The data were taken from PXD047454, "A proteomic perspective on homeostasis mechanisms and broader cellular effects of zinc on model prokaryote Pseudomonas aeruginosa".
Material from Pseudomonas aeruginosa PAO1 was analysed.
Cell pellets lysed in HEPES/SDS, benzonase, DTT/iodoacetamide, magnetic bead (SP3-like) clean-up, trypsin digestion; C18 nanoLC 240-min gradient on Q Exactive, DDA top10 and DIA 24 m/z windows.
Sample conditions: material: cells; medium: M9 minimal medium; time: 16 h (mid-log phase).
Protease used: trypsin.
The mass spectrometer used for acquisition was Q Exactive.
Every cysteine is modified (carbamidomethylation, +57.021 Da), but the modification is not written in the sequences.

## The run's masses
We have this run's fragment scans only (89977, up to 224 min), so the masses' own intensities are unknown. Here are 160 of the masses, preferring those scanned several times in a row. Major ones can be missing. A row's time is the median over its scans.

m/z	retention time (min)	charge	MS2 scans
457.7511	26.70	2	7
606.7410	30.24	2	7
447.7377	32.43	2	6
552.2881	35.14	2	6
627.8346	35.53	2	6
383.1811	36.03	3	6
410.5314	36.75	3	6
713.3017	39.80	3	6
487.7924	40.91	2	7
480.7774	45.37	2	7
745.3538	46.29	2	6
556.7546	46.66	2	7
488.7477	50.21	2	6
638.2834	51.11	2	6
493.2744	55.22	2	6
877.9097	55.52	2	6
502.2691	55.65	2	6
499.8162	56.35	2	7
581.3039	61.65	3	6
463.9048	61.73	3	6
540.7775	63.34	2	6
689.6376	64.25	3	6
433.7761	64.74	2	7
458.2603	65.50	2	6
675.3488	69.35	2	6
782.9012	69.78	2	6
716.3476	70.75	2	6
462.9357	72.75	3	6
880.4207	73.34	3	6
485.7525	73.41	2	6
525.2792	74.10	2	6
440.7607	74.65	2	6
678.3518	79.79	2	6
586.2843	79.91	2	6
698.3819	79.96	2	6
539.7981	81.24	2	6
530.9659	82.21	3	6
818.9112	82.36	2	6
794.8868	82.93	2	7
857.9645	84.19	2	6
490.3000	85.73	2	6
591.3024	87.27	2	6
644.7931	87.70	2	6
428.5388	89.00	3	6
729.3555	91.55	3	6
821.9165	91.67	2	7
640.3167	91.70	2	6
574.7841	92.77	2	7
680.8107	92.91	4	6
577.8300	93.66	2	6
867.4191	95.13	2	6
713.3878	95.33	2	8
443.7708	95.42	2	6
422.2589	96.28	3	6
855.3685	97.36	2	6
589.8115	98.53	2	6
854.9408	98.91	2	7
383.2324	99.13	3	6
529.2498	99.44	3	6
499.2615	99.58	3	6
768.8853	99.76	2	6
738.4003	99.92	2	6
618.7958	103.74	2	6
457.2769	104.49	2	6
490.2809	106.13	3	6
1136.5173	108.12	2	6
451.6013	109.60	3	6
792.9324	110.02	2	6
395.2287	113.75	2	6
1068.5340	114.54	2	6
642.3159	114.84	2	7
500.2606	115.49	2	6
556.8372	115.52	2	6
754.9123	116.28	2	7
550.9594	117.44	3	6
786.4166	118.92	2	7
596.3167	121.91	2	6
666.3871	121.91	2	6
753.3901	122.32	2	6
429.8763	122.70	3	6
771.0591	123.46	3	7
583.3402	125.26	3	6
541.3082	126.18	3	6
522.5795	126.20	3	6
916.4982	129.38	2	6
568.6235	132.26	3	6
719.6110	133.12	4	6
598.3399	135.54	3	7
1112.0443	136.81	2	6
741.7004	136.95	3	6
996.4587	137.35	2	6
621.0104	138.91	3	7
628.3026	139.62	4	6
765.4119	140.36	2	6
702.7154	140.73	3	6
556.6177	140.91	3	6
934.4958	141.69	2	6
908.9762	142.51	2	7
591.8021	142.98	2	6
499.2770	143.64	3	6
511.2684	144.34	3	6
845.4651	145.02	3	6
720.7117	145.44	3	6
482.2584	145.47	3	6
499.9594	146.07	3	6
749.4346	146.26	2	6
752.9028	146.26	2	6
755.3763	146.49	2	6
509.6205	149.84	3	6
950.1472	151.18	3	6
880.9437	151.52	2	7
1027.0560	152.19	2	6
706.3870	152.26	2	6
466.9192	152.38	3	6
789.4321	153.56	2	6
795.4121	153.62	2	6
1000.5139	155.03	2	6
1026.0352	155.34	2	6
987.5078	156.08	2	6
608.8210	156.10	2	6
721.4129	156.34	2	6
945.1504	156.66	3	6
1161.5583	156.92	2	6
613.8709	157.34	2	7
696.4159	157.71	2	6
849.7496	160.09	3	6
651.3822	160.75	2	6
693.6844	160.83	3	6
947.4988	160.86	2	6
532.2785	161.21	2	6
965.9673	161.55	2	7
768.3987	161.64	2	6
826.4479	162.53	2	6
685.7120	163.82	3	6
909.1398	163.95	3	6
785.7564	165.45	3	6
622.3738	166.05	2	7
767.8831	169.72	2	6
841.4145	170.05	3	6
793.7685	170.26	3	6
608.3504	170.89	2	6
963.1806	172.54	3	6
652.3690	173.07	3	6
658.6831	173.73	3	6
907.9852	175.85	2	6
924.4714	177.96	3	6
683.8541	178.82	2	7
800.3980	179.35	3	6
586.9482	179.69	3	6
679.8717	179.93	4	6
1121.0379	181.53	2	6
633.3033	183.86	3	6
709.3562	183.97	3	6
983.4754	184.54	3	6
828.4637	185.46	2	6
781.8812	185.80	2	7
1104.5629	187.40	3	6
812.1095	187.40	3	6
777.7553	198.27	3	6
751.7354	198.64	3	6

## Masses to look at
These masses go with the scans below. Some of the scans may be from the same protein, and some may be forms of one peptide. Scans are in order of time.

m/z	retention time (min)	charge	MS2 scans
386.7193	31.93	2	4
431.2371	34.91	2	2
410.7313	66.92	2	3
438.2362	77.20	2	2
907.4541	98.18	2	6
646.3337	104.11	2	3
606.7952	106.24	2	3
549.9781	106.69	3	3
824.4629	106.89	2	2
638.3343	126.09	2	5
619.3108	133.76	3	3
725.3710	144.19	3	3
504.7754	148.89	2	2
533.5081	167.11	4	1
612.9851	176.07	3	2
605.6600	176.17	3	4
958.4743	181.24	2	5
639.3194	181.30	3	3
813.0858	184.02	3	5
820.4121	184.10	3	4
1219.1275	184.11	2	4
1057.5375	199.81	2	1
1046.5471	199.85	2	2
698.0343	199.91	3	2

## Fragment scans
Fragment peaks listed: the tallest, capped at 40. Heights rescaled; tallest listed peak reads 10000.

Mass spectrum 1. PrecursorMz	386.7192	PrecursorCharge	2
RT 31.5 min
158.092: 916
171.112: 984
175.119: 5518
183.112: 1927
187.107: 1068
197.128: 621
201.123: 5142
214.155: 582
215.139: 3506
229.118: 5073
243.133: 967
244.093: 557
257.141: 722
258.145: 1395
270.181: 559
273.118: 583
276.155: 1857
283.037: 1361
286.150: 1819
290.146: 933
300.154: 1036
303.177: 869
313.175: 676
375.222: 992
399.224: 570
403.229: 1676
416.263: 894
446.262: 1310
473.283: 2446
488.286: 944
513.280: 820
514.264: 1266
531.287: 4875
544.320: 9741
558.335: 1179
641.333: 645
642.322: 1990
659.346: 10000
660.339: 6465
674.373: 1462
Putative IDs:
#1 IDAGIQR: 0.99
Source protein: UDP-2-acetamido-2-deoxy-3-oxo-D-glucuronate aminotransferase (wbpE, Q9HZ76)
Identified fragments: 659.346 y6; 544.320 y5; 175.119 y1; 201.123 a2; 229.118 b2; 473.283 y4; 642.322 y6-NH3; 286.150 y2-NH3; 300.154 b3; 171.112 int(GI); 158.092 y1-NH3; 416.263 y3; 303.177 y2; 641.333 y6-H2O; 244.093 int(DAG)
Likely also present: VEVAVEK [z=2] - 276.155 y2; 375.222 y3; 399.224 b4; 446.262 y4; 674.373 y6

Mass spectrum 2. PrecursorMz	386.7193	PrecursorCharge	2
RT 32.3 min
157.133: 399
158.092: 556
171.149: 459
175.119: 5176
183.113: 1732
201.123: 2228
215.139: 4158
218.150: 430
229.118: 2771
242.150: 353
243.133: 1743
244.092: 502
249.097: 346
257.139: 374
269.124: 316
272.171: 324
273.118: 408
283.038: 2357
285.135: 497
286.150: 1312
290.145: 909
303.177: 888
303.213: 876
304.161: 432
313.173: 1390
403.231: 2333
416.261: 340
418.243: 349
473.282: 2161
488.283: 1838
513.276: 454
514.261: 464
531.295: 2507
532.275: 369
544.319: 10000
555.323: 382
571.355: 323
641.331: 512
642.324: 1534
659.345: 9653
The same precursor as scan 1. Recurring here: scan 1's b2, y1, y2, y3, y4, y5 and y6.
Putative IDs:
#1 IDAGIQR: 0.99
Source protein: UDP-2-acetamido-2-deoxy-3-oxo-D-glucuronate aminotransferase (wbpE, Q9HZ76)
Identified fragments: 544.319 y5; 659.345 y6; 175.119 y1; 229.118 b2; 201.123 a2; 473.282 y4; 642.324 y6-NH3; 286.150 y2-NH3; 303.177 y2; 158.092 y1-NH3; 641.331 y6-H2O; 244.092 int(DAG); 242.150 int(IQ); 416.261 y3

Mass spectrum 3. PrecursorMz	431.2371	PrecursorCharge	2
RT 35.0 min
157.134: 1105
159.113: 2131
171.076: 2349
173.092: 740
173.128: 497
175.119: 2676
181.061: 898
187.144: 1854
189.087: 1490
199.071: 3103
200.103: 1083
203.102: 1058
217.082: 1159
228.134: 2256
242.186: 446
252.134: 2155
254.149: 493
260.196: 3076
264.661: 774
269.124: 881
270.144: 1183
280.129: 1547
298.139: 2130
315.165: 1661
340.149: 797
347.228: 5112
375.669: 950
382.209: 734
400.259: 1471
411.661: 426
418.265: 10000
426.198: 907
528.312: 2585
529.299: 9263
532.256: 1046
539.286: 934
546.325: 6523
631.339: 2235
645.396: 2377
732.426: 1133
Putative IDs:
#1 ESVQASLK: 0.99
Source protein: UDP-2-acetamido-2-deoxy-3-oxo-D-glucuronate aminotransferase (wbpE, Q9HZ76)
Identified fragments: 418.265 y4; 529.299 y5-NH3; 546.325 y5; 347.228 y3; 199.071 b2-H2O; 260.196 y2; 528.312 y5-H2O; 645.396 y6; 228.134 int(VQ); 298.139 b3-H2O; 315.165 int(SVQ); 189.087 a2; 400.259 y4-H2O; 217.082 b2; 732.426 y7; 200.103 int(QA); 426.198 b4-H2O; 264.661 y5-H2O^2; 242.186 y2-H2O

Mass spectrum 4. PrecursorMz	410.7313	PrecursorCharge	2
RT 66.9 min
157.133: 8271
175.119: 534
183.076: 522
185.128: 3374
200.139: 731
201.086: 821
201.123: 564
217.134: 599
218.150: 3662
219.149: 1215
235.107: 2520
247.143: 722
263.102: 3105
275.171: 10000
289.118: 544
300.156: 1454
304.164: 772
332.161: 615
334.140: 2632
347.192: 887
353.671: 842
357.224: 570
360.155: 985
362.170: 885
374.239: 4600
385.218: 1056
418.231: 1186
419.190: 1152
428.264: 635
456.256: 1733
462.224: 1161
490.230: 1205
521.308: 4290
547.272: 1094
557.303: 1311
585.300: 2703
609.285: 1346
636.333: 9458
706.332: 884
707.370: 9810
Putative IDs:
#1 LADFVGAK: 0.99
Source protein: UDP-2-acetamido-2-deoxy-3-oxo-D-glucuronate aminotransferase (wbpE, Q9HZ76)
Identified fragments: 275.171 y3; 707.370 y7; 636.333 y6; 157.133 a2; 374.239 y4; 521.308 y5; 218.150 y2; 185.128 b2; 263.102 int(DF); 585.300 b6-H2O; 334.140 int(ADF); 235.107 int(DF-CO); 300.156 b3; 219.149 int(FV-CO); 419.190 int(DFVG); 362.170 int(DFV); 304.164 int(FVG); 200.139 y2-H2O; 247.143 int(FV); 201.123 y2-NH3
Likely also present: RVEAEVEAEAK [z=3] - 347.192 y3; 385.218 b3; 418.231 y4; 456.256 b4; 547.272 y5

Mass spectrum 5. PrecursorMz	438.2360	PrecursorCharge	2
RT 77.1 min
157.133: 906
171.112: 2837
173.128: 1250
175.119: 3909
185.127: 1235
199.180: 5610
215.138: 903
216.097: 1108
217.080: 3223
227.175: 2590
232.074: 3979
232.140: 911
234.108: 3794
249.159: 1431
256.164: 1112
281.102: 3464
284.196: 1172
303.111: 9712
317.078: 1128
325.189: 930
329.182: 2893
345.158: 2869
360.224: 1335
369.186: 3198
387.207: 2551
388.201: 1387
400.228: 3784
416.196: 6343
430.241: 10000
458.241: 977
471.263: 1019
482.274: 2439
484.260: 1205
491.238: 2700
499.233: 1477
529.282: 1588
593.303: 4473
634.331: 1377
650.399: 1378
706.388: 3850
Putative IDs:
#1 IICAALTN: 0.95
Source protein: UDP-2-acetamido-2-deoxy-3-oxo-D-glucuronate aminotransferase (wbpE, Q9HZ76)
Identified fragments: 303.111 int(CAA); 416.196 int(ICAA); 199.180 a2; 234.108 y2; 217.080 y2-NH3; 329.182 y3-H2O; 345.158 int(ICA); 227.175 b2; 387.207 b3; 529.282 b5; 256.164 int(AAL); 216.097 y2-H2O; 471.263 y5-H2O; 458.241 b4

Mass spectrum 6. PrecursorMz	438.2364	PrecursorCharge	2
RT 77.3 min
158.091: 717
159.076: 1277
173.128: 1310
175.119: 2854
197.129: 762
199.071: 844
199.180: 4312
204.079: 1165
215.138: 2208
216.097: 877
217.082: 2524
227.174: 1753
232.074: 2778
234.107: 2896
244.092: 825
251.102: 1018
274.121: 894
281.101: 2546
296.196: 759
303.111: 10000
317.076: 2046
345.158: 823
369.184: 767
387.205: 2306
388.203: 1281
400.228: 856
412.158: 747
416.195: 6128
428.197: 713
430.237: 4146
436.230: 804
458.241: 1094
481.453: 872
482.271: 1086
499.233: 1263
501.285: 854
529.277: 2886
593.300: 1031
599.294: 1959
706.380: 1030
The same precursor as scan 5 and at about the same time. Shared peaks include scan 5's b2, b3, b4, b5 and y2.
Putative IDs:
#1 IICAALTN: 0.98
Source protein: UDP-2-acetamido-2-deoxy-3-oxo-D-glucuronate aminotransferase (wbpE, Q9HZ76)
Identified fragments: 303.111 int(CAA); 416.195 int(ICAA); 199.180 a2; 234.107 y2; 529.277 b5; 217.082 y2-NH3; 387.205 b3; 227.174 b2; 458.241 b4; 216.097 y2-H2O; 501.285 a5; 345.158 int(ICA)

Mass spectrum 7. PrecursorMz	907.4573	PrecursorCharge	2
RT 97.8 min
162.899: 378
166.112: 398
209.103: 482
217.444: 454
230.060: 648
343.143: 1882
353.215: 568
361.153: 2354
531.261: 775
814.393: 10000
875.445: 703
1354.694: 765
Putative IDs:
#1 CSIVAIQEVPPEETNK: 0.90
Source protein: UTP--glucose-1-phosphate uridylyltransferase (galU, Q9I291)
Identified fragments: 814.393 y7; 361.153 b3; 343.143 b3-H2O; 531.261 b5; 1354.694 y12; 230.060 b2-H2O

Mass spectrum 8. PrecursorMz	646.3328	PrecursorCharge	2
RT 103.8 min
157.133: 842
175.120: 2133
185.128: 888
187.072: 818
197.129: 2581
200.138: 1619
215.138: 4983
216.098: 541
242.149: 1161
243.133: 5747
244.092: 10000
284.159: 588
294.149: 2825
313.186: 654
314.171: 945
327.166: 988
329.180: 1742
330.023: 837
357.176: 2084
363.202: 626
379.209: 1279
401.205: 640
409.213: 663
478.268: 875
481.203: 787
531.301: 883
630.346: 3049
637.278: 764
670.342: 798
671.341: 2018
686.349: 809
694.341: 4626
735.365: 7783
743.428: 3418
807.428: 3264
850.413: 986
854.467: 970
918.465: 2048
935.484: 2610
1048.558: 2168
Putative IDs:
#1 GGEIQITDALM(+15.99)K: 0.99
Source protein: UTP--glucose-1-phosphate uridylyltransferase (galU, Q9I291)
Identified fragments: 244.092 b3; 694.341 y6; 743.428 y7-CH4SO; 807.428 y7; 630.346 y6-CH4SO; 294.149 y2; 935.484 y8; 357.176 b4; 918.465 y8-NH3; 329.180 a4; 478.268 y4; 401.205 int(ITDA); 216.098 a3

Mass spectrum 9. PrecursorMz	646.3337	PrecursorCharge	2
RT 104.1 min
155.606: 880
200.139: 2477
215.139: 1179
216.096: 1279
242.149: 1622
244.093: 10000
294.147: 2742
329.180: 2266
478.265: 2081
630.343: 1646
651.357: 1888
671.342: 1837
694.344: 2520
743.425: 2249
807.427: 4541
The same precursor as scan 8 and at about the same time. The peaks in common include scan 8's b3, y2, y4, y6 and y7.
Putative IDs:
#1 GGEIQITDALM(+15.99)K: 0.90
Source protein: UTP--glucose-1-phosphate uridylyltransferase (galU, Q9I291)
Identified fragments: 244.093 b3; 807.427 y7; 294.147 y2; 694.344 y6; 743.425 y7-CH4SO; 478.265 y4; 630.343 y6-CH4SO; 242.149 int(IQ); 216.096 a3; 215.139 int(IT)

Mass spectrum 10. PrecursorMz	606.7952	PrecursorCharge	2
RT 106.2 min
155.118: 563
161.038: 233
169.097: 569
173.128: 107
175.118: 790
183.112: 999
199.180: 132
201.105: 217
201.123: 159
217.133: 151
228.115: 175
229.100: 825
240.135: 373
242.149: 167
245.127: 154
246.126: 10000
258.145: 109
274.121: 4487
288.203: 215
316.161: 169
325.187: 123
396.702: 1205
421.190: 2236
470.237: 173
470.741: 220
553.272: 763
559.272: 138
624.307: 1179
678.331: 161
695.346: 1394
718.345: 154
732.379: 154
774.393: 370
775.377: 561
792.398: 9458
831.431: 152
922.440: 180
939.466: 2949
Putative IDs:
#1 CLFPAAGYGTR: 0.99
Source protein: UTP--glucose-1-phosphate uridylyltransferase (galU, Q9I291)
Identified fragments: 246.126 a2; 792.398 y8; 274.121 b2; 939.466 y9; 421.190 b3; 695.346 y7; 396.702 y8^2; 624.307 y6; 175.118 y1; 553.272 y5; 169.097 int(PA); 775.377 y8-NH3; 240.135 int(PAA); 774.393 y8-H2O; 922.440 y9-NH3; 470.237 y9^2; 316.161 y3-NH3; 245.127 int(FP); 217.133 int(FP-CO)

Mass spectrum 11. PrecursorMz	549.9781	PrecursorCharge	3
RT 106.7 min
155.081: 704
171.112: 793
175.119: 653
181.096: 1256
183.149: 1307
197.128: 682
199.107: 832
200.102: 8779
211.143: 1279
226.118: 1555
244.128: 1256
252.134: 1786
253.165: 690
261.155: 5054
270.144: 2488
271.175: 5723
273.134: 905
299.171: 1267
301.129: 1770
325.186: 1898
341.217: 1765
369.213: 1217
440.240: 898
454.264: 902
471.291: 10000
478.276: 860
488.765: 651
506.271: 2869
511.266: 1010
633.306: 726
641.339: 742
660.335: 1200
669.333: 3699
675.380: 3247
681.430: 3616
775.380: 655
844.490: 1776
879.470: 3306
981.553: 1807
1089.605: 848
Putative IDs:
#1 AAGVPTAVHYPIPLNK: 0.90
Source protein: UDP-2-acetamido-2-deoxy-3-oxo-D-glucuronate aminotransferase (wbpE, Q9HZ76)
Identified fragments: 471.291 y4; 200.102 b3; 271.175 a4; 261.155 y2; 669.333 int(PTAVHY); 681.430 y6; 675.380 y12^2; 506.271 int(PTAVH); 270.144 int(PTA); 325.186 int(PLN); 981.553 y8; 252.134 int(PTA-H2O); 844.490 y7; 301.129 int(HY); 341.217 y6^2; 183.149 int(PI-CO); 211.143 int(PI); 299.171 b4; 181.096 int(PT-H2O); 244.128 y2-NH3; 369.213 int(VPTA); 511.266 int(HYPI); 273.134 int(HY-CO); 454.264 y4-NH3; 199.107 int(PT); 171.112 int(AV); 197.128 int(VP)

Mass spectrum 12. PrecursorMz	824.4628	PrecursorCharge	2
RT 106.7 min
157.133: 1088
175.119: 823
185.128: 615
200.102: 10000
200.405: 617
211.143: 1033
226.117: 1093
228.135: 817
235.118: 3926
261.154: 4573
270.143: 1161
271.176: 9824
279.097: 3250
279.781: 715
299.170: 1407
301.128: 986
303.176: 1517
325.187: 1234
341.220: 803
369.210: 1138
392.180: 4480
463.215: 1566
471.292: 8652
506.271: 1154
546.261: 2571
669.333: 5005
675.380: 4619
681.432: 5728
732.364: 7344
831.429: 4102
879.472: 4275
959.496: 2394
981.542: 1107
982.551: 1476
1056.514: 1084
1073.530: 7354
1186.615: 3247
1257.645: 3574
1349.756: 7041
Same neutral mass as scan 11, at another charge and at about the same time. Shared peaks include scan 11's b3, b4, y2, y4, y6, y8 and y12^2.
Putative IDs:
#1 AAGVPTAVHYPIPLNK: 0.90
Source protein: UDP-2-acetamido-2-deoxy-3-oxo-D-glucuronate aminotransferase (wbpE, Q9HZ76)
Identified fragments: 200.102 b3; 271.176 a4; 471.292 y4; 1349.756 y12; 681.432 y6; 669.333 int(PTAVHY); 675.380 y12^2; 261.154 y2; 299.170 b4; 325.187 int(PLN); 270.143 int(PTA); 506.271 int(PTAVH); 369.210 int(VPTA); 981.542 y8; 228.135 int(AGV)

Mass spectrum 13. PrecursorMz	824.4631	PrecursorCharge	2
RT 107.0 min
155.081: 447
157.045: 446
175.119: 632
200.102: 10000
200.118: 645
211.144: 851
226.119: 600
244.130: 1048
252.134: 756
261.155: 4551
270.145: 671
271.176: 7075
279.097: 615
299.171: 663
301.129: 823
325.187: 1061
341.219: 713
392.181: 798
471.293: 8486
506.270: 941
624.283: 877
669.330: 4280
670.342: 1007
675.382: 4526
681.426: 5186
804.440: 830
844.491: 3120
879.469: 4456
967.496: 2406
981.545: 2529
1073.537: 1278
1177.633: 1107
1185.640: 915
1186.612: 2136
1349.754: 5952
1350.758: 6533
The same precursor as scan 12 and at about the same time. Shared peaks include that scan's b3, b4, y2, y4, y6, y8, y12 and y12^2.
Putative IDs:
#1 AAGVPTAVHYPIPLNK: 0.90
Source protein: UDP-2-acetamido-2-deoxy-3-oxo-D-glucuronate aminotransferase (wbpE, Q9HZ76)
Identified fragments: 200.102 b3; 471.293 y4; 271.176 a4; 1350.758 y12 isotope; 1349.754 y12; 681.426 y6; 261.155 y2; 675.382 y12^2; 669.330 int(PTAVHY); 844.491 y7; 981.545 y8; 967.496 b10; 1177.633 b12; 325.187 int(PLN); 244.130 y2-NH3; 506.270 int(PTAVH); 211.144 int(PI); 804.440 b9; 301.129 int(HY); 252.134 int(PTA-H2O); 270.145 int(PTA); 299.171 b4

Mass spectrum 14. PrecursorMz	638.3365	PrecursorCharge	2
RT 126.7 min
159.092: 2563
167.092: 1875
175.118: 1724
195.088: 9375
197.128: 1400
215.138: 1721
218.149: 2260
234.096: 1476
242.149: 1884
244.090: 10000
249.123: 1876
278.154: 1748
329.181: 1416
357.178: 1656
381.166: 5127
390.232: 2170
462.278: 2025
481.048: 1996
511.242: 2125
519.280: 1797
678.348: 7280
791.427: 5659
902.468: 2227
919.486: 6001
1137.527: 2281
Relative to scan 8, this peptide measures about 15.99 Da lighter. The peaks in common include that scan's b3 and b4. Shifted by that mass: scan 8's y2 to 278.154, y4 to 462.278, y6 to 678.348, y7 to 791.427, y8 to 919.486.
Putative IDs:
#1 GGEIQITDALMK: 0.99
Source protein: UTP--glucose-1-phosphate uridylyltransferase (galU, Q9I291)
Identified fragments: 244.090 b3; 678.348 y6; 919.486 y8; 791.427 y7; 902.468 y8-NH3; 462.278 y4; 242.149 int(IQ); 278.154 y2; 215.138 int(IT); 357.178 b4; 329.181 a4; 197.128 int(IT-H2O)

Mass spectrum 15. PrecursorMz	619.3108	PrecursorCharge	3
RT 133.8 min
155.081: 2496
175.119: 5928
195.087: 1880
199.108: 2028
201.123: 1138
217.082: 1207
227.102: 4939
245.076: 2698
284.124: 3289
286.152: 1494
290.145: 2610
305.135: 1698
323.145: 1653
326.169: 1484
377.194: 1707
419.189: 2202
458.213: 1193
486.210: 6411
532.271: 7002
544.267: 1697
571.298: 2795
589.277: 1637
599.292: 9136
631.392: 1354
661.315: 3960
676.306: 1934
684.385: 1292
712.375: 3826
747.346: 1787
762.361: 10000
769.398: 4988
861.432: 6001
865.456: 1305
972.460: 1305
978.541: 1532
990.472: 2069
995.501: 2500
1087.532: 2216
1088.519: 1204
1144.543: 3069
Putative IDs:
#1 HGQYILGPEVTELEDR: 0.99
Source protein: UDP-2-acetamido-2-deoxy-3-oxo-D-glucuronate aminotransferase (wbpE, Q9HZ76)
Identified fragments: 762.361 y6; 599.292 b5; 532.271 y4; 486.210 b4; 861.432 y7; 175.119 y1; 769.398 b7; 227.102 int(PE); 661.315 y5; 712.375 b6; 284.124 int(GPE); 1144.543 y10; 571.298 a5; 245.076 int(ED); 290.145 y2; 995.501 b9; 155.081 int(GP); 1087.532 y9; 419.189 y3; 990.472 y8; 199.108 int(PE-CO); 195.087 b2; 305.135 b3-H2O; 544.267 y9^2; 323.145 b3; 326.169 int(PEV); 972.460 y8-H2O; 684.385 a6; 217.082 int(ED-CO); 458.213 a4; 201.123 int(VT)

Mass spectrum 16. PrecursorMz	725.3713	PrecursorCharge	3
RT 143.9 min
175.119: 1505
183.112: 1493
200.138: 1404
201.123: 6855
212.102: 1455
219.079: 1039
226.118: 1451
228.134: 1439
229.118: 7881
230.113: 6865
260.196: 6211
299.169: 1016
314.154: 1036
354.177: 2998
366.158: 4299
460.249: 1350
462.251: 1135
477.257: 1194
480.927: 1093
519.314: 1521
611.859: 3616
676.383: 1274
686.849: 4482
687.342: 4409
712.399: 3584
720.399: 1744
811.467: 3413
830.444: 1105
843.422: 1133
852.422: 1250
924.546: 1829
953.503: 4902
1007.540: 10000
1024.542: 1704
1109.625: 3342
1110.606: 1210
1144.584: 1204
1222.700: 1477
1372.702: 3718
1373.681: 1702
Putative IDs:
#1 AATQVMSLPMHPYLDTASIK: 0.90
Source protein: UDP-2-acetamido-2-deoxy-3-oxo-D-glucuronate aminotransferase (wbpE, Q9HZ76)
Identified fragments: 1007.540 y9; 201.123 y4-NH3^2; 260.196 y2; 686.849 y12^2; 366.158 int(PMH); 1372.702 y12; 354.177 b4-H2O; 519.314 y5; 226.118 b3-H2O; 852.422 y15^2; 843.422 y15-H2O^2
Likely also present: VELGQIVHLSDLK [z=2] - 229.118 b2; 712.399 y6; 811.467 y7; 924.546 y8; 1109.625 y10

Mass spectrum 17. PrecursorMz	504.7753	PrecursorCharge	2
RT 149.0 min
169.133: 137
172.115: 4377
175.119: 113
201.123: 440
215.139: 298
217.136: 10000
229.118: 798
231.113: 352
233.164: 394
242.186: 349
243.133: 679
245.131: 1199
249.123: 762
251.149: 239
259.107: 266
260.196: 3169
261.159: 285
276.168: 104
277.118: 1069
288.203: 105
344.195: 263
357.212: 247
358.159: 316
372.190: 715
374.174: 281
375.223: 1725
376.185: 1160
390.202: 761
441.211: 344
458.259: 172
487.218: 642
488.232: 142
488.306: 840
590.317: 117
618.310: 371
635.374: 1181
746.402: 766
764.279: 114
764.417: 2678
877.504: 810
Putative IDs:
#1 MIEFIDLK: 0.99
Source protein: UDP-2-acetamido-2-deoxy-3-oxo-D-glucuronate aminotransferase (wbpE, Q9HZ76)
Identified fragments: 217.136 a2; 260.196 y2; 764.417 y6; 375.223 y3; 245.131 b2; 635.374 y5; 376.185 int(FID); 277.118 int(EF); 488.306 y4; 877.504 y7; 229.118 int(ID); 746.402 y6-H2O; 249.123 int(EF-CO); 390.202 int(IEF); 372.190 int(IEF-H2O); 243.133 int(IE); 201.123 int(ID-CO); 233.164 int(FI-CO); 242.186 y2-H2O; 215.139 int(IE-CO); 261.159 int(FI); 374.174 b3; 259.107 int(EF-H2O); 357.212 y3-H2O

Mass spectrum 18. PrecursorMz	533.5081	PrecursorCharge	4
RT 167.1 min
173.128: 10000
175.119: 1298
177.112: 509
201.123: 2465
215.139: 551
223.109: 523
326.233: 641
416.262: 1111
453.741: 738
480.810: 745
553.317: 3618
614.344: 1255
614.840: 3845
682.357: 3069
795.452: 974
Putative IDs:
#1 SLEDHFDISYELEHQIR: 0.90
Source protein: UTP--glucose-1-phosphate uridylyltransferase (galU, Q9I291)
Identified fragments: 173.128 a2; 553.317 y4; 682.357 y5; 201.123 b2; 175.119 y1; 416.262 y3; 795.452 y6; 453.741 y7-H2O^2

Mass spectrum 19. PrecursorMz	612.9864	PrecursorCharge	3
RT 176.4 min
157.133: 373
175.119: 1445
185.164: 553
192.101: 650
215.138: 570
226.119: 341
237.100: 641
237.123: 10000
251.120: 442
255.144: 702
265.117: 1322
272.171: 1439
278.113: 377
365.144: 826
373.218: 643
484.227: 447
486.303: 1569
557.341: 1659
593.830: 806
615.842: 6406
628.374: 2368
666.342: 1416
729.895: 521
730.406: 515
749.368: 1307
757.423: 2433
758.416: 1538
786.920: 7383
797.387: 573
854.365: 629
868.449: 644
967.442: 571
Putative IDs:
#1 TYNLDPQLLEAAITPR, carrying a sodium ion in place of a proton (+21.982 Da) at an undetermined site: 0.90
Source protein: UDP-2-acetamido-2-deoxy-3-oxo-D-glucuronate aminotransferase (wbpE, Q9HZ76)
Identified fragments: 237.123 a2; 786.920 y14^2; 757.423 y7; 628.374 y6; 557.341 y5; 486.303 y4; 175.119 y1; 272.171 y2; 265.117 b2; 365.144 int(NLD(+21.98)); 255.144 y2-NH3; 868.449 y15^2; 373.218 y3; 854.365 b7; 967.442 b8; 215.138 int(IT); 729.895 y13^2; 278.113 int(YN); 226.119 int(PQ)

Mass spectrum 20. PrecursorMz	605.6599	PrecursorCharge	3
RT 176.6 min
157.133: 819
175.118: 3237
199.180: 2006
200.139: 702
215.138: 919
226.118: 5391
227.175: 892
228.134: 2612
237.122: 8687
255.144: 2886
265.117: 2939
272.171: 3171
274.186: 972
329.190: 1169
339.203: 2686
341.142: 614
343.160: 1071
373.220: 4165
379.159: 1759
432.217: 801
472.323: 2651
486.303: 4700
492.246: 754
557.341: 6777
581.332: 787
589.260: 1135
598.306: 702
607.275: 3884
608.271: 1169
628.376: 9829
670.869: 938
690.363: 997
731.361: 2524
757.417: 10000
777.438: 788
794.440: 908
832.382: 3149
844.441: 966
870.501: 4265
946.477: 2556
Against scan 19, this peptide measures about 21.98 Da lighter. Shared peaks include that scan's b2, y1, y2, y3, y4, y5, y6 and y7. Shifted by that mass: scan 19's b7 to 832.382.
Putative IDs:
#1 TYNLDPQLLEAAITPR: 0.99
Source protein: UDP-2-acetamido-2-deoxy-3-oxo-D-glucuronate aminotransferase (wbpE, Q9HZ76)
Identified fragments: 757.417 y7; 628.376 y6; 237.122 a2; 557.341 y5; 226.118 int(PQ); 486.303 y4; 870.501 y8; 373.220 y3; 607.275 b5; 175.118 y1; 272.171 y2; 832.382 b7; 265.117 b2; 255.144 y2-NH3; 339.203 int(PQL); 228.134 int(NL); 199.180 int(LL-CO); 379.159 b3; 589.260 b5-H2O; 343.160 int(NLD); 215.138 int(IT); 227.175 int(LL); 492.246 b4; 200.139 int(NL-CO); 341.142 int(DPQ)

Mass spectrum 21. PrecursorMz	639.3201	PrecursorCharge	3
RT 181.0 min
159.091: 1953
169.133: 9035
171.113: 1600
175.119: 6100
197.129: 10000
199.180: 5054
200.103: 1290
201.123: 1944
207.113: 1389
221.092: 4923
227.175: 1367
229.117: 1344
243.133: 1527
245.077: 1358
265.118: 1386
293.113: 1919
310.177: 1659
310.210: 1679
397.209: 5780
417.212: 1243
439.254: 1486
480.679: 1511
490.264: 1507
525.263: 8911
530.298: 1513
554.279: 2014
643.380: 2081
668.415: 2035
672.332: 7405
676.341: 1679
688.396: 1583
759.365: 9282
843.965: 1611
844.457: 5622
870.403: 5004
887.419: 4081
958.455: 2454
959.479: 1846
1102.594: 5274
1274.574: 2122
Putative IDs:
#1 YGIPVIEDAAQSFGASYK: 0.99
Source protein: UDP-2-acetamido-2-deoxy-3-oxo-D-glucuronate aminotransferase (wbpE, Q9HZ76)
Identified fragments: 197.129 int(PV); 759.365 y7; 169.133 int(PV-CO); 525.263 y5; 672.332 y6; 397.209 y3; 870.403 y8-NH3; 221.092 b2; 887.419 y8; 958.455 y9; 643.380 b6; 554.279 int(PVIED); 310.210 int(IPV); 310.177 y2; 171.113 int(GI); 243.133 int(IE); 530.298 b5; 439.254 int(PVIE); 245.077 int(ED); 200.103 int(AQ)

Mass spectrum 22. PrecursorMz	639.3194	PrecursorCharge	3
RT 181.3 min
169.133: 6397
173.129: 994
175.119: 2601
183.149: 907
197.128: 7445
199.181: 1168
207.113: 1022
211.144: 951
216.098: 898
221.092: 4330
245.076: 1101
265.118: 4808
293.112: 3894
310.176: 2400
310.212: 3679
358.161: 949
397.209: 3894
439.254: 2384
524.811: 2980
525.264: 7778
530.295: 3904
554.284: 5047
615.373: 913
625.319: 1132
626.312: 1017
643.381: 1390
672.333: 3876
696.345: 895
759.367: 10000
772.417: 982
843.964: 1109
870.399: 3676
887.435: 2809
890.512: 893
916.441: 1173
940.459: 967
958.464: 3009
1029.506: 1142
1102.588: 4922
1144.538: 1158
Same precursor as scan 21 and at about the same time. The peaks in common include scan 21's b5, b6, y2, y3, y5, y6, y7 and y9.
Putative IDs:
#1 YGIPVIEDAAQSFGASYK: 0.99
Source protein: UDP-2-acetamido-2-deoxy-3-oxo-D-glucuronate aminotransferase (wbpE, Q9HZ76)
Identified fragments: 759.367 y7; 525.264 y5; 197.128 int(PV); 169.133 int(PV-CO); 554.284 int(PVIED); 221.092 b2; 530.295 b5; 397.209 y3; 672.333 y6; 310.212 int(IPV); 870.399 y8-NH3; 958.464 y9; 887.435 b8; 310.176 y2; 439.254 int(PVIE); 643.381 b6; 1144.538 y11; 1029.506 b10; 625.319 int(PVIEDA); 245.076 int(ED); 772.417 b7; 940.459 b9-H2O; 211.144 int(IP); 358.161 int(IED); 183.149 int(IP-CO); 216.098 int(QS)

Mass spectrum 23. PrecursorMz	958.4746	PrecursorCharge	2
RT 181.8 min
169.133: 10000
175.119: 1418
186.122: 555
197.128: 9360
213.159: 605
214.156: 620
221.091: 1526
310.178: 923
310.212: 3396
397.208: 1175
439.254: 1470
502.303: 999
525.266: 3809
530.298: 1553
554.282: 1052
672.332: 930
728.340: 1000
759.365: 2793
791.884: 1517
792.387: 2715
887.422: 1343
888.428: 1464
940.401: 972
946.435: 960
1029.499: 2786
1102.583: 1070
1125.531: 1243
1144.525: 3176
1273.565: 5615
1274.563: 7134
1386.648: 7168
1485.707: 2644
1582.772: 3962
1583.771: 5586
The same neutral mass as scan 22, at another charge and at about the same time. The peaks in common include that scan's b2, b5, y2, y3, y5, y6, y7 and y11.
Putative IDs:
#1 YGIPVIEDAAQSFGASYK: 0.99
Source protein: UDP-2-acetamido-2-deoxy-3-oxo-D-glucuronate aminotransferase (wbpE, Q9HZ76)
Identified fragments: 169.133 int(PV-CO); 197.128 int(PV); 1386.648 y13; 1274.563 y12 isotope; 1273.565 y12; 1583.771 y15 isotope; 1582.772 y15; 525.266 y5; 310.212 int(IPV); 1144.525 y11; 759.365 y7; 1029.499 y10; 792.387 y15^2 isotope; 1485.707 y14; 530.298 b5; 221.091 b2; 791.884 y15^2; 439.254 int(PVIE); 888.428 y8 isotope; 887.422 y8; 397.208 y3; 554.282 int(PVIED); 502.303 a5; 672.332 y6; 310.178 y2; 213.159 int(VI)

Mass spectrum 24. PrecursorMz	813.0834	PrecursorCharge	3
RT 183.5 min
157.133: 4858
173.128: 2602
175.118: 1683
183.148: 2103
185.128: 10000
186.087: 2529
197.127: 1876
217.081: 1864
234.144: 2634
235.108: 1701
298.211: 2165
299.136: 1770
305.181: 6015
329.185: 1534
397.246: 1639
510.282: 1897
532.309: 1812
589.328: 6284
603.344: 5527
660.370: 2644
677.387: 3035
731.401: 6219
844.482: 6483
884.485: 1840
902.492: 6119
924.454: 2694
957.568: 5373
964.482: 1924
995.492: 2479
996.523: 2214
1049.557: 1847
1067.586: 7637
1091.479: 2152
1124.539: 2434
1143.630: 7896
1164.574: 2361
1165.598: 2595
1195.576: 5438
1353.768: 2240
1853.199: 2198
Putative IDs:
#1 AIIPVSLYGQCADFDAINAIASK: 0.90
Source protein: UDP-2-acetamido-2-deoxy-3-oxo-D-glucuronate aminotransferase (wbpE, Q9HZ76)
Identified fragments: 185.128 b2; 902.492 y9; 305.181 y3; 603.344 y6; 157.133 a2; 234.144 y2; 298.211 b3; 1049.557 y10; 884.485 y9-H2O; 397.246 int(IPVS)
Likely also present: ANSPLGEILAAGLANSK [z=2] - 186.087 b2; 532.309 y5; 589.328 y6; 660.370 y7; 731.401 y8; 844.482 y9; 957.568 y10; 1143.630 y12; 1353.768 y14

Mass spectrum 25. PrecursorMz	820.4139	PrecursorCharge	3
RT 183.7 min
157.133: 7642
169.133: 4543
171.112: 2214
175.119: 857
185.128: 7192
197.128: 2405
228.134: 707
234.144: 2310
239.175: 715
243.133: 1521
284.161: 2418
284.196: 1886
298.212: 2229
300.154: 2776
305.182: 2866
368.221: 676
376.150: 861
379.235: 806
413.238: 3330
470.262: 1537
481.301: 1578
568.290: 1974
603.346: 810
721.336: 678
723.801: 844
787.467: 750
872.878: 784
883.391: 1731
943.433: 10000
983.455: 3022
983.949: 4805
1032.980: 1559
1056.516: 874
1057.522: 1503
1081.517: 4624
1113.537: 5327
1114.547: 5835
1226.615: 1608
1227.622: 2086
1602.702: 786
Putative IDs:
#1 AIIPVSLYGQCADFDAINAIASK, carrying a sodium ion in place of a proton (+21.982 Da) at an undetermined site: 0.40
Source protein: UDP-2-acetamido-2-deoxy-3-oxo-D-glucuronate aminotransferase (wbpE, Q9HZ76), if the peptide is right
Identified fragments: 157.133 a2; 185.128 b2; 983.949 y18^2 isotope; 1081.517 y20^2; 983.455 y18^2; 305.182 y3; 300.154 int(DAI); 284.161 int(PVS); 234.144 y2; 298.212 b3; 883.391 y16^2; 1032.980 y19^2; 603.346 y6; 1602.702 y15; 787.467 y8

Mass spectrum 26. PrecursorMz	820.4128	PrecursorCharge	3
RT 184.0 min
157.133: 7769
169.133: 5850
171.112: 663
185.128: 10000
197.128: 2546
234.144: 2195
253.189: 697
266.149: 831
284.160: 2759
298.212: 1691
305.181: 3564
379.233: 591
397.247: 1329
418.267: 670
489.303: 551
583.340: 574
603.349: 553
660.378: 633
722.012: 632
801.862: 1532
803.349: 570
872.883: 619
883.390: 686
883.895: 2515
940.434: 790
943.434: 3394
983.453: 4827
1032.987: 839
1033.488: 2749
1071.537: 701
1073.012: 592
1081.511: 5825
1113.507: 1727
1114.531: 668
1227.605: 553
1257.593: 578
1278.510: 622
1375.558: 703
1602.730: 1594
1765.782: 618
Against scan 24, this peptide measures about 21.99 Da heavier. Shared peaks include that scan's b2, b3, y2, y3 and y6. Shifted by that mass: scan 24's y10 to 1071.537.
Putative IDs:
#1 AIIPVSLYGQCADFDAINAIASK and a sodium ion in place of a proton (+21.982 Da), position not fixed by the fragments: 0.90
Source protein: UDP-2-acetamido-2-deoxy-3-oxo-D-glucuronate aminotransferase (wbpE, Q9HZ76)
Identified fragments: 185.128 b2; 157.133 a2; 169.133 int(PV-CO); 1081.511 y20^2; 983.453 y18^2; 305.181 y3; 284.160 int(PVS); 197.128 int(PV); 234.144 y2; 298.212 b3; 1602.730 y15; 801.862 y15^2; 1032.987 y19^2; 266.149 int(PVS-H2O); 1071.537 y10; 883.390 y16^2; 418.267 y4; 1765.782 y16; 1073.012 y20-NH3^2; 1257.593 y12; 603.349 y6; 489.303 y5

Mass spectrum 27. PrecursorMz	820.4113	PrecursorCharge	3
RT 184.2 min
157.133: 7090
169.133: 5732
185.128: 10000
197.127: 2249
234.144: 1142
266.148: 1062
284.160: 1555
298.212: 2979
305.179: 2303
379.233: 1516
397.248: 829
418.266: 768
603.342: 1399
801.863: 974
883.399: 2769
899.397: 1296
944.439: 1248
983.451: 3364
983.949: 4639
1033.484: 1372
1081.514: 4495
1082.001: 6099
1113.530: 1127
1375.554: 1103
Putative IDs:
#1 AIIPVSLYGQCADFDAINAIASK with a sodium ion in place of a proton (+21.982 Da); the site is not settled: 0.40
Source protein: UDP-2-acetamido-2-deoxy-3-oxo-D-glucuronate aminotransferase (wbpE, Q9HZ76), if the peptide is right
Identified fragments: 185.128 b2; 157.133 a2; 169.133 int(PV-CO); 983.949 y18^2 isotope; 1081.514 y20^2; 983.451 y18^2; 298.212 b3; 883.399 y16^2; 305.179 y3; 197.127 int(PV); 284.160 int(PVS); 603.342 y6; 234.144 y2; 266.148 int(PVS-H2O); 801.863 y15^2; 418.266 y4

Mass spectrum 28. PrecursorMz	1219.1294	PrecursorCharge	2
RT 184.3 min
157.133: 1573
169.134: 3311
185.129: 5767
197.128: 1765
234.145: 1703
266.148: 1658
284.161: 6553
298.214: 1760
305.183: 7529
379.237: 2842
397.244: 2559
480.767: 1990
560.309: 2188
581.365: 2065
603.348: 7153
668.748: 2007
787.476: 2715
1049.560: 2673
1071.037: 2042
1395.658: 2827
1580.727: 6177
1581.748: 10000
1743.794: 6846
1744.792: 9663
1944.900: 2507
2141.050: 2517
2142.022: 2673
Same neutral mass as scan 24, at another charge. Recurring here: scan 24's b2, b3, y2, y3, y6 and y10.
Putative IDs:
#1 AIIPVSLYGQCADFDAINAIASK: 0.99
Source protein: UDP-2-acetamido-2-deoxy-3-oxo-D-glucuronate aminotransferase (wbpE, Q9HZ76)
Identified fragments: 1744.792 y16 isotope; 305.183 y3; 603.348 y6; 1743.794 y16; 284.161 int(PVS); 1580.727 y15; 185.129 b2; 169.134 int(PV-CO); 1395.658 y13; 787.476 y8; 1049.560 y10; 397.244 int(IPVS); 560.309 int(PVSLY); 581.365 b6; 197.128 int(PV); 298.214 b3; 234.145 y2; 266.148 int(PVS-H2O); 157.133 a2

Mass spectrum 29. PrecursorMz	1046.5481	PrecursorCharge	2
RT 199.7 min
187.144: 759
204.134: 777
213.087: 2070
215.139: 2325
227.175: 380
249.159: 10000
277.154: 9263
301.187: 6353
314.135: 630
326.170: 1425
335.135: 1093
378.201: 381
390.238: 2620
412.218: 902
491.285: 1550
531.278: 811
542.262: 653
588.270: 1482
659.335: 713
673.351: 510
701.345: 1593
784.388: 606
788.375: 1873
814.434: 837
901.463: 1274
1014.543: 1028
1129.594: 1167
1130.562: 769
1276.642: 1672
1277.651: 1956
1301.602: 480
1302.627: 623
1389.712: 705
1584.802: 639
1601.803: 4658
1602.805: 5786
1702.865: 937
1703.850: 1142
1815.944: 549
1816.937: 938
Putative IDs:
#1 YILTPDIFDLIEQTEPGK: 0.99
Source protein: UTP--glucose-1-phosphate uridylyltransferase (galU, Q9I291)
Identified fragments: 249.159 a2; 277.154 b2; 301.187 y3; 1602.805 y14 isotope; 1601.803 y14; 390.238 b3; 215.139 int(LT); 213.087 int(PD); 1277.651 y11 isotope; 788.375 y7; 1276.642 y11; 701.345 int(PDIFDL); 491.285 b4; 588.270 int(PDIFD); 326.170 int(PDI); 901.463 y8; 1014.543 y9; 1816.937 y16 isotope; 1702.865 y15; 412.218 y4-H2O; 531.278 y5; 204.134 y2; 187.144 int(LT-CO); 659.335 y6; 1389.712 y12; 314.135 int(TPD); 1815.944 y16; 227.175 int(IL)

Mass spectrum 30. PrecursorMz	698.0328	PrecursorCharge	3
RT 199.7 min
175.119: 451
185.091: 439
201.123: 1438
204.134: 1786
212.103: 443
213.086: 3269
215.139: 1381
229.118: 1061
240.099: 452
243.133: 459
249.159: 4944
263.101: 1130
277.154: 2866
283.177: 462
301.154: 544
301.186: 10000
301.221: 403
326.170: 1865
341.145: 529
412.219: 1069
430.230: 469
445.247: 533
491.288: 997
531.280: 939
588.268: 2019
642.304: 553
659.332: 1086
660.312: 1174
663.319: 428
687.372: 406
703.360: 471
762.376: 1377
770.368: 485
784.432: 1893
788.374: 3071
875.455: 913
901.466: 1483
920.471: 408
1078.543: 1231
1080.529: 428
Same neutral mass as scan 29, at another charge and at about the same time. Recurring here: scan 29's b2, b4, y2, y3, y5, y6, y7 and y8.
Putative IDs:
#1 YILTPDIFDLIEQTEPGK: 0.99
Source protein: UTP--glucose-1-phosphate uridylyltransferase (galU, Q9I291)
Identified fragments: 301.186 y3; 249.159 a2; 213.086 int(PD); 788.374 y7; 277.154 b2; 588.268 int(PDIFD); 326.170 int(PDI); 204.134 y2; 901.466 y8; 201.123 int(DI-CO); 215.139 int(LT); 1078.543 b9; 263.101 int(FD); 659.332 y6; 412.219 y4-H2O; 229.118 int(DI); 491.288 b4; 531.280 y5; 642.304 y6-NH3; 770.368 y7-H2O; 703.360 b6; 430.230 y4; 283.177 y3-H2O; 243.133 int(IE); 185.091 int(PD-CO)

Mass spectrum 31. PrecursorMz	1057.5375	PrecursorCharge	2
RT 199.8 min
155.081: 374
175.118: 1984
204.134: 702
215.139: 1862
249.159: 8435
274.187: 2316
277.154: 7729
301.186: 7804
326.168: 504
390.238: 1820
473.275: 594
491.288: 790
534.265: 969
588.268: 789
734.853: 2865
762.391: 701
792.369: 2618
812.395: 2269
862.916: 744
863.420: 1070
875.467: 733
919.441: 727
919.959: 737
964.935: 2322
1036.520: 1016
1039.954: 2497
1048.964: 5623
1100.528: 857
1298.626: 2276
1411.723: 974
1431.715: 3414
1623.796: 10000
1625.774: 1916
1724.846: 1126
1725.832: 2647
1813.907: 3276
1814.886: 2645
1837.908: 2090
Putative IDs:
#1 YILTPDIFDLIEQTEPGK, carrying a sodium ion in place of a proton (+21.982 Da) at an undetermined site: 0.40
Source protein: UTP--glucose-1-phosphate uridylyltransferase (galU, Q9I291), if the peptide is right
Identified fragments: 1623.796 y14; 249.159 a2; 301.186 y3; 277.154 b2; 1813.907 b15; 1298.626 y11; 812.395 y14^2; 1837.908 y16; 215.139 int(LT); 390.238 b3; 1724.846 y15; 863.420 y15^2 isotope; 1036.520 y9; 1411.723 y12; 491.288 b4; 588.268 int(PDIFD); 862.916 y15^2; 204.134 y2; 473.275 b4-H2O; 326.168 int(PDI); 155.081 int(PG)

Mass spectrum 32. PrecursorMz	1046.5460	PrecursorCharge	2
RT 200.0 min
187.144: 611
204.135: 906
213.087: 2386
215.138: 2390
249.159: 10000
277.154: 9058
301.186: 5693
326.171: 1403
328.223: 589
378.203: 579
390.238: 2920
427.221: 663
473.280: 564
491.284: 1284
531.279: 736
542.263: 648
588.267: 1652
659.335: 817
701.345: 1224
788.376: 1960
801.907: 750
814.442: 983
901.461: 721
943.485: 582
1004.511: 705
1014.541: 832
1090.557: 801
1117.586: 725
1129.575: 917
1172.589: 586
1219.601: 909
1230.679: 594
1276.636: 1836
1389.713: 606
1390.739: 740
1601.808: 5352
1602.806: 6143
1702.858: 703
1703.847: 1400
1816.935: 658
Same neutral mass as scan 30, at another charge and at about the same time. Shared peaks include scan 30's b2, b4, y2, y3, y5, y6, y7 and y8.
Putative IDs:
#1 YILTPDIFDLIEQTEPGK: 0.99
Source protein: UTP--glucose-1-phosphate uridylyltransferase (galU, Q9I291)
Identified fragments: 249.159 a2; 277.154 b2; 1602.806 y14 isotope; 301.186 y3; 1601.808 y14; 390.238 b3; 215.138 int(LT); 213.087 int(PD); 788.376 y7; 1276.636 y11; 588.267 int(PDIFD); 326.171 int(PDI); 1703.847 y15 isotope; 491.284 b4; 701.345 int(PDIFDL); 1129.575 y10; 204.135 y2; 1014.541 y9; 659.335 y6; 531.279 y5; 901.461 y8; 1702.858 y15; 427.221 int(LTPD); 187.144 int(LT-CO); 1389.713 y12; 328.223 int(ILT); 473.280 b4-H2O

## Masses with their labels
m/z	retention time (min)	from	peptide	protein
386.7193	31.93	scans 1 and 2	IDAGIQR	wbpE
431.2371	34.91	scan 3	ESVQASLK	wbpE
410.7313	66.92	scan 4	LADFVGAK	wbpE
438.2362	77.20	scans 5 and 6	IICAALTN	wbpE
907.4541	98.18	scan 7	CSIVAIQEVPPEETNK	galU
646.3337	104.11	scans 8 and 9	GGEIQITDALM(+15.99)K	galU
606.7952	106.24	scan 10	CLFPAAGYGTR	galU
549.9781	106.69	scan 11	AAGVPTAVHYPIPLNK	wbpE
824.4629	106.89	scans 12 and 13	AAGVPTAVHYPIPLNK	wbpE
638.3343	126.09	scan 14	GGEIQITDALMK	galU
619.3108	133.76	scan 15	HGQYILGPEVTELEDR	wbpE
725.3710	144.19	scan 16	AATQVMSLPMHPYLDTASIK	wbpE
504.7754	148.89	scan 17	MIEFIDLK	wbpE
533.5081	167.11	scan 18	SLEDHFDISYELEHQIR	galU
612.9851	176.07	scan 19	TYNLDPQLLEAAITPR with a sodium ion in place of a proton (+21.982 Da); the site is not settled	wbpE
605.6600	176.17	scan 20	TYNLDPQLLEAAITPR	wbpE
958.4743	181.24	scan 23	YGIPVIEDAAQSFGASYK	wbpE
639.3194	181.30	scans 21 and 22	YGIPVIEDAAQSFGASYK	wbpE
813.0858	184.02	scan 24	AIIPVSLYGQCADFDAINAIASK	wbpE
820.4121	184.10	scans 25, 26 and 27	AIIPVSLYGQCADFDAINAIASK with a sodium ion in place of a proton (+21.982 Da) (unlocalised)	wbpE
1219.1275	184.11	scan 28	AIIPVSLYGQCADFDAINAIASK	wbpE
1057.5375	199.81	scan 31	YILTPDIFDLIEQTEPGK, carrying a sodium ion in place of a proton (+21.982 Da) at an undetermined site (only a guess)	galU, if the peptide is right
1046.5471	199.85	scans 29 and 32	YILTPDIFDLIEQTEPGK	galU
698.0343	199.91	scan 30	YILTPDIFDLIEQTEPGK	galU

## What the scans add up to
- Scans 1, 2, 3, 4, 5, 6, 11, 12, 13, 15, 16, 17, 19, 20, 21, 22, 23, 24, 26 and 28: 11 peptides of UDP-2-acetamido-2-deoxy-3-oxo-D-glucuronate aminotransferase (wbpE, Q9HZ76). These scans cover residues 1-8, 18-24, 28-51, 108-123, 126-166, 292-315 and 332-359 of its 359 residues. Scans 25 and 27 may belong here too.
- Scans 7, 8, 9, 10, 14, 18, 29, 30 and 32: 5 peptides of UTP--glucose-1-phosphate uridylyltransferase (galU, Q9I291). These scans cover residues 5-15, 61-77, 154-169 and 207-236 of its 279 residues. Scan 31 may belong here too.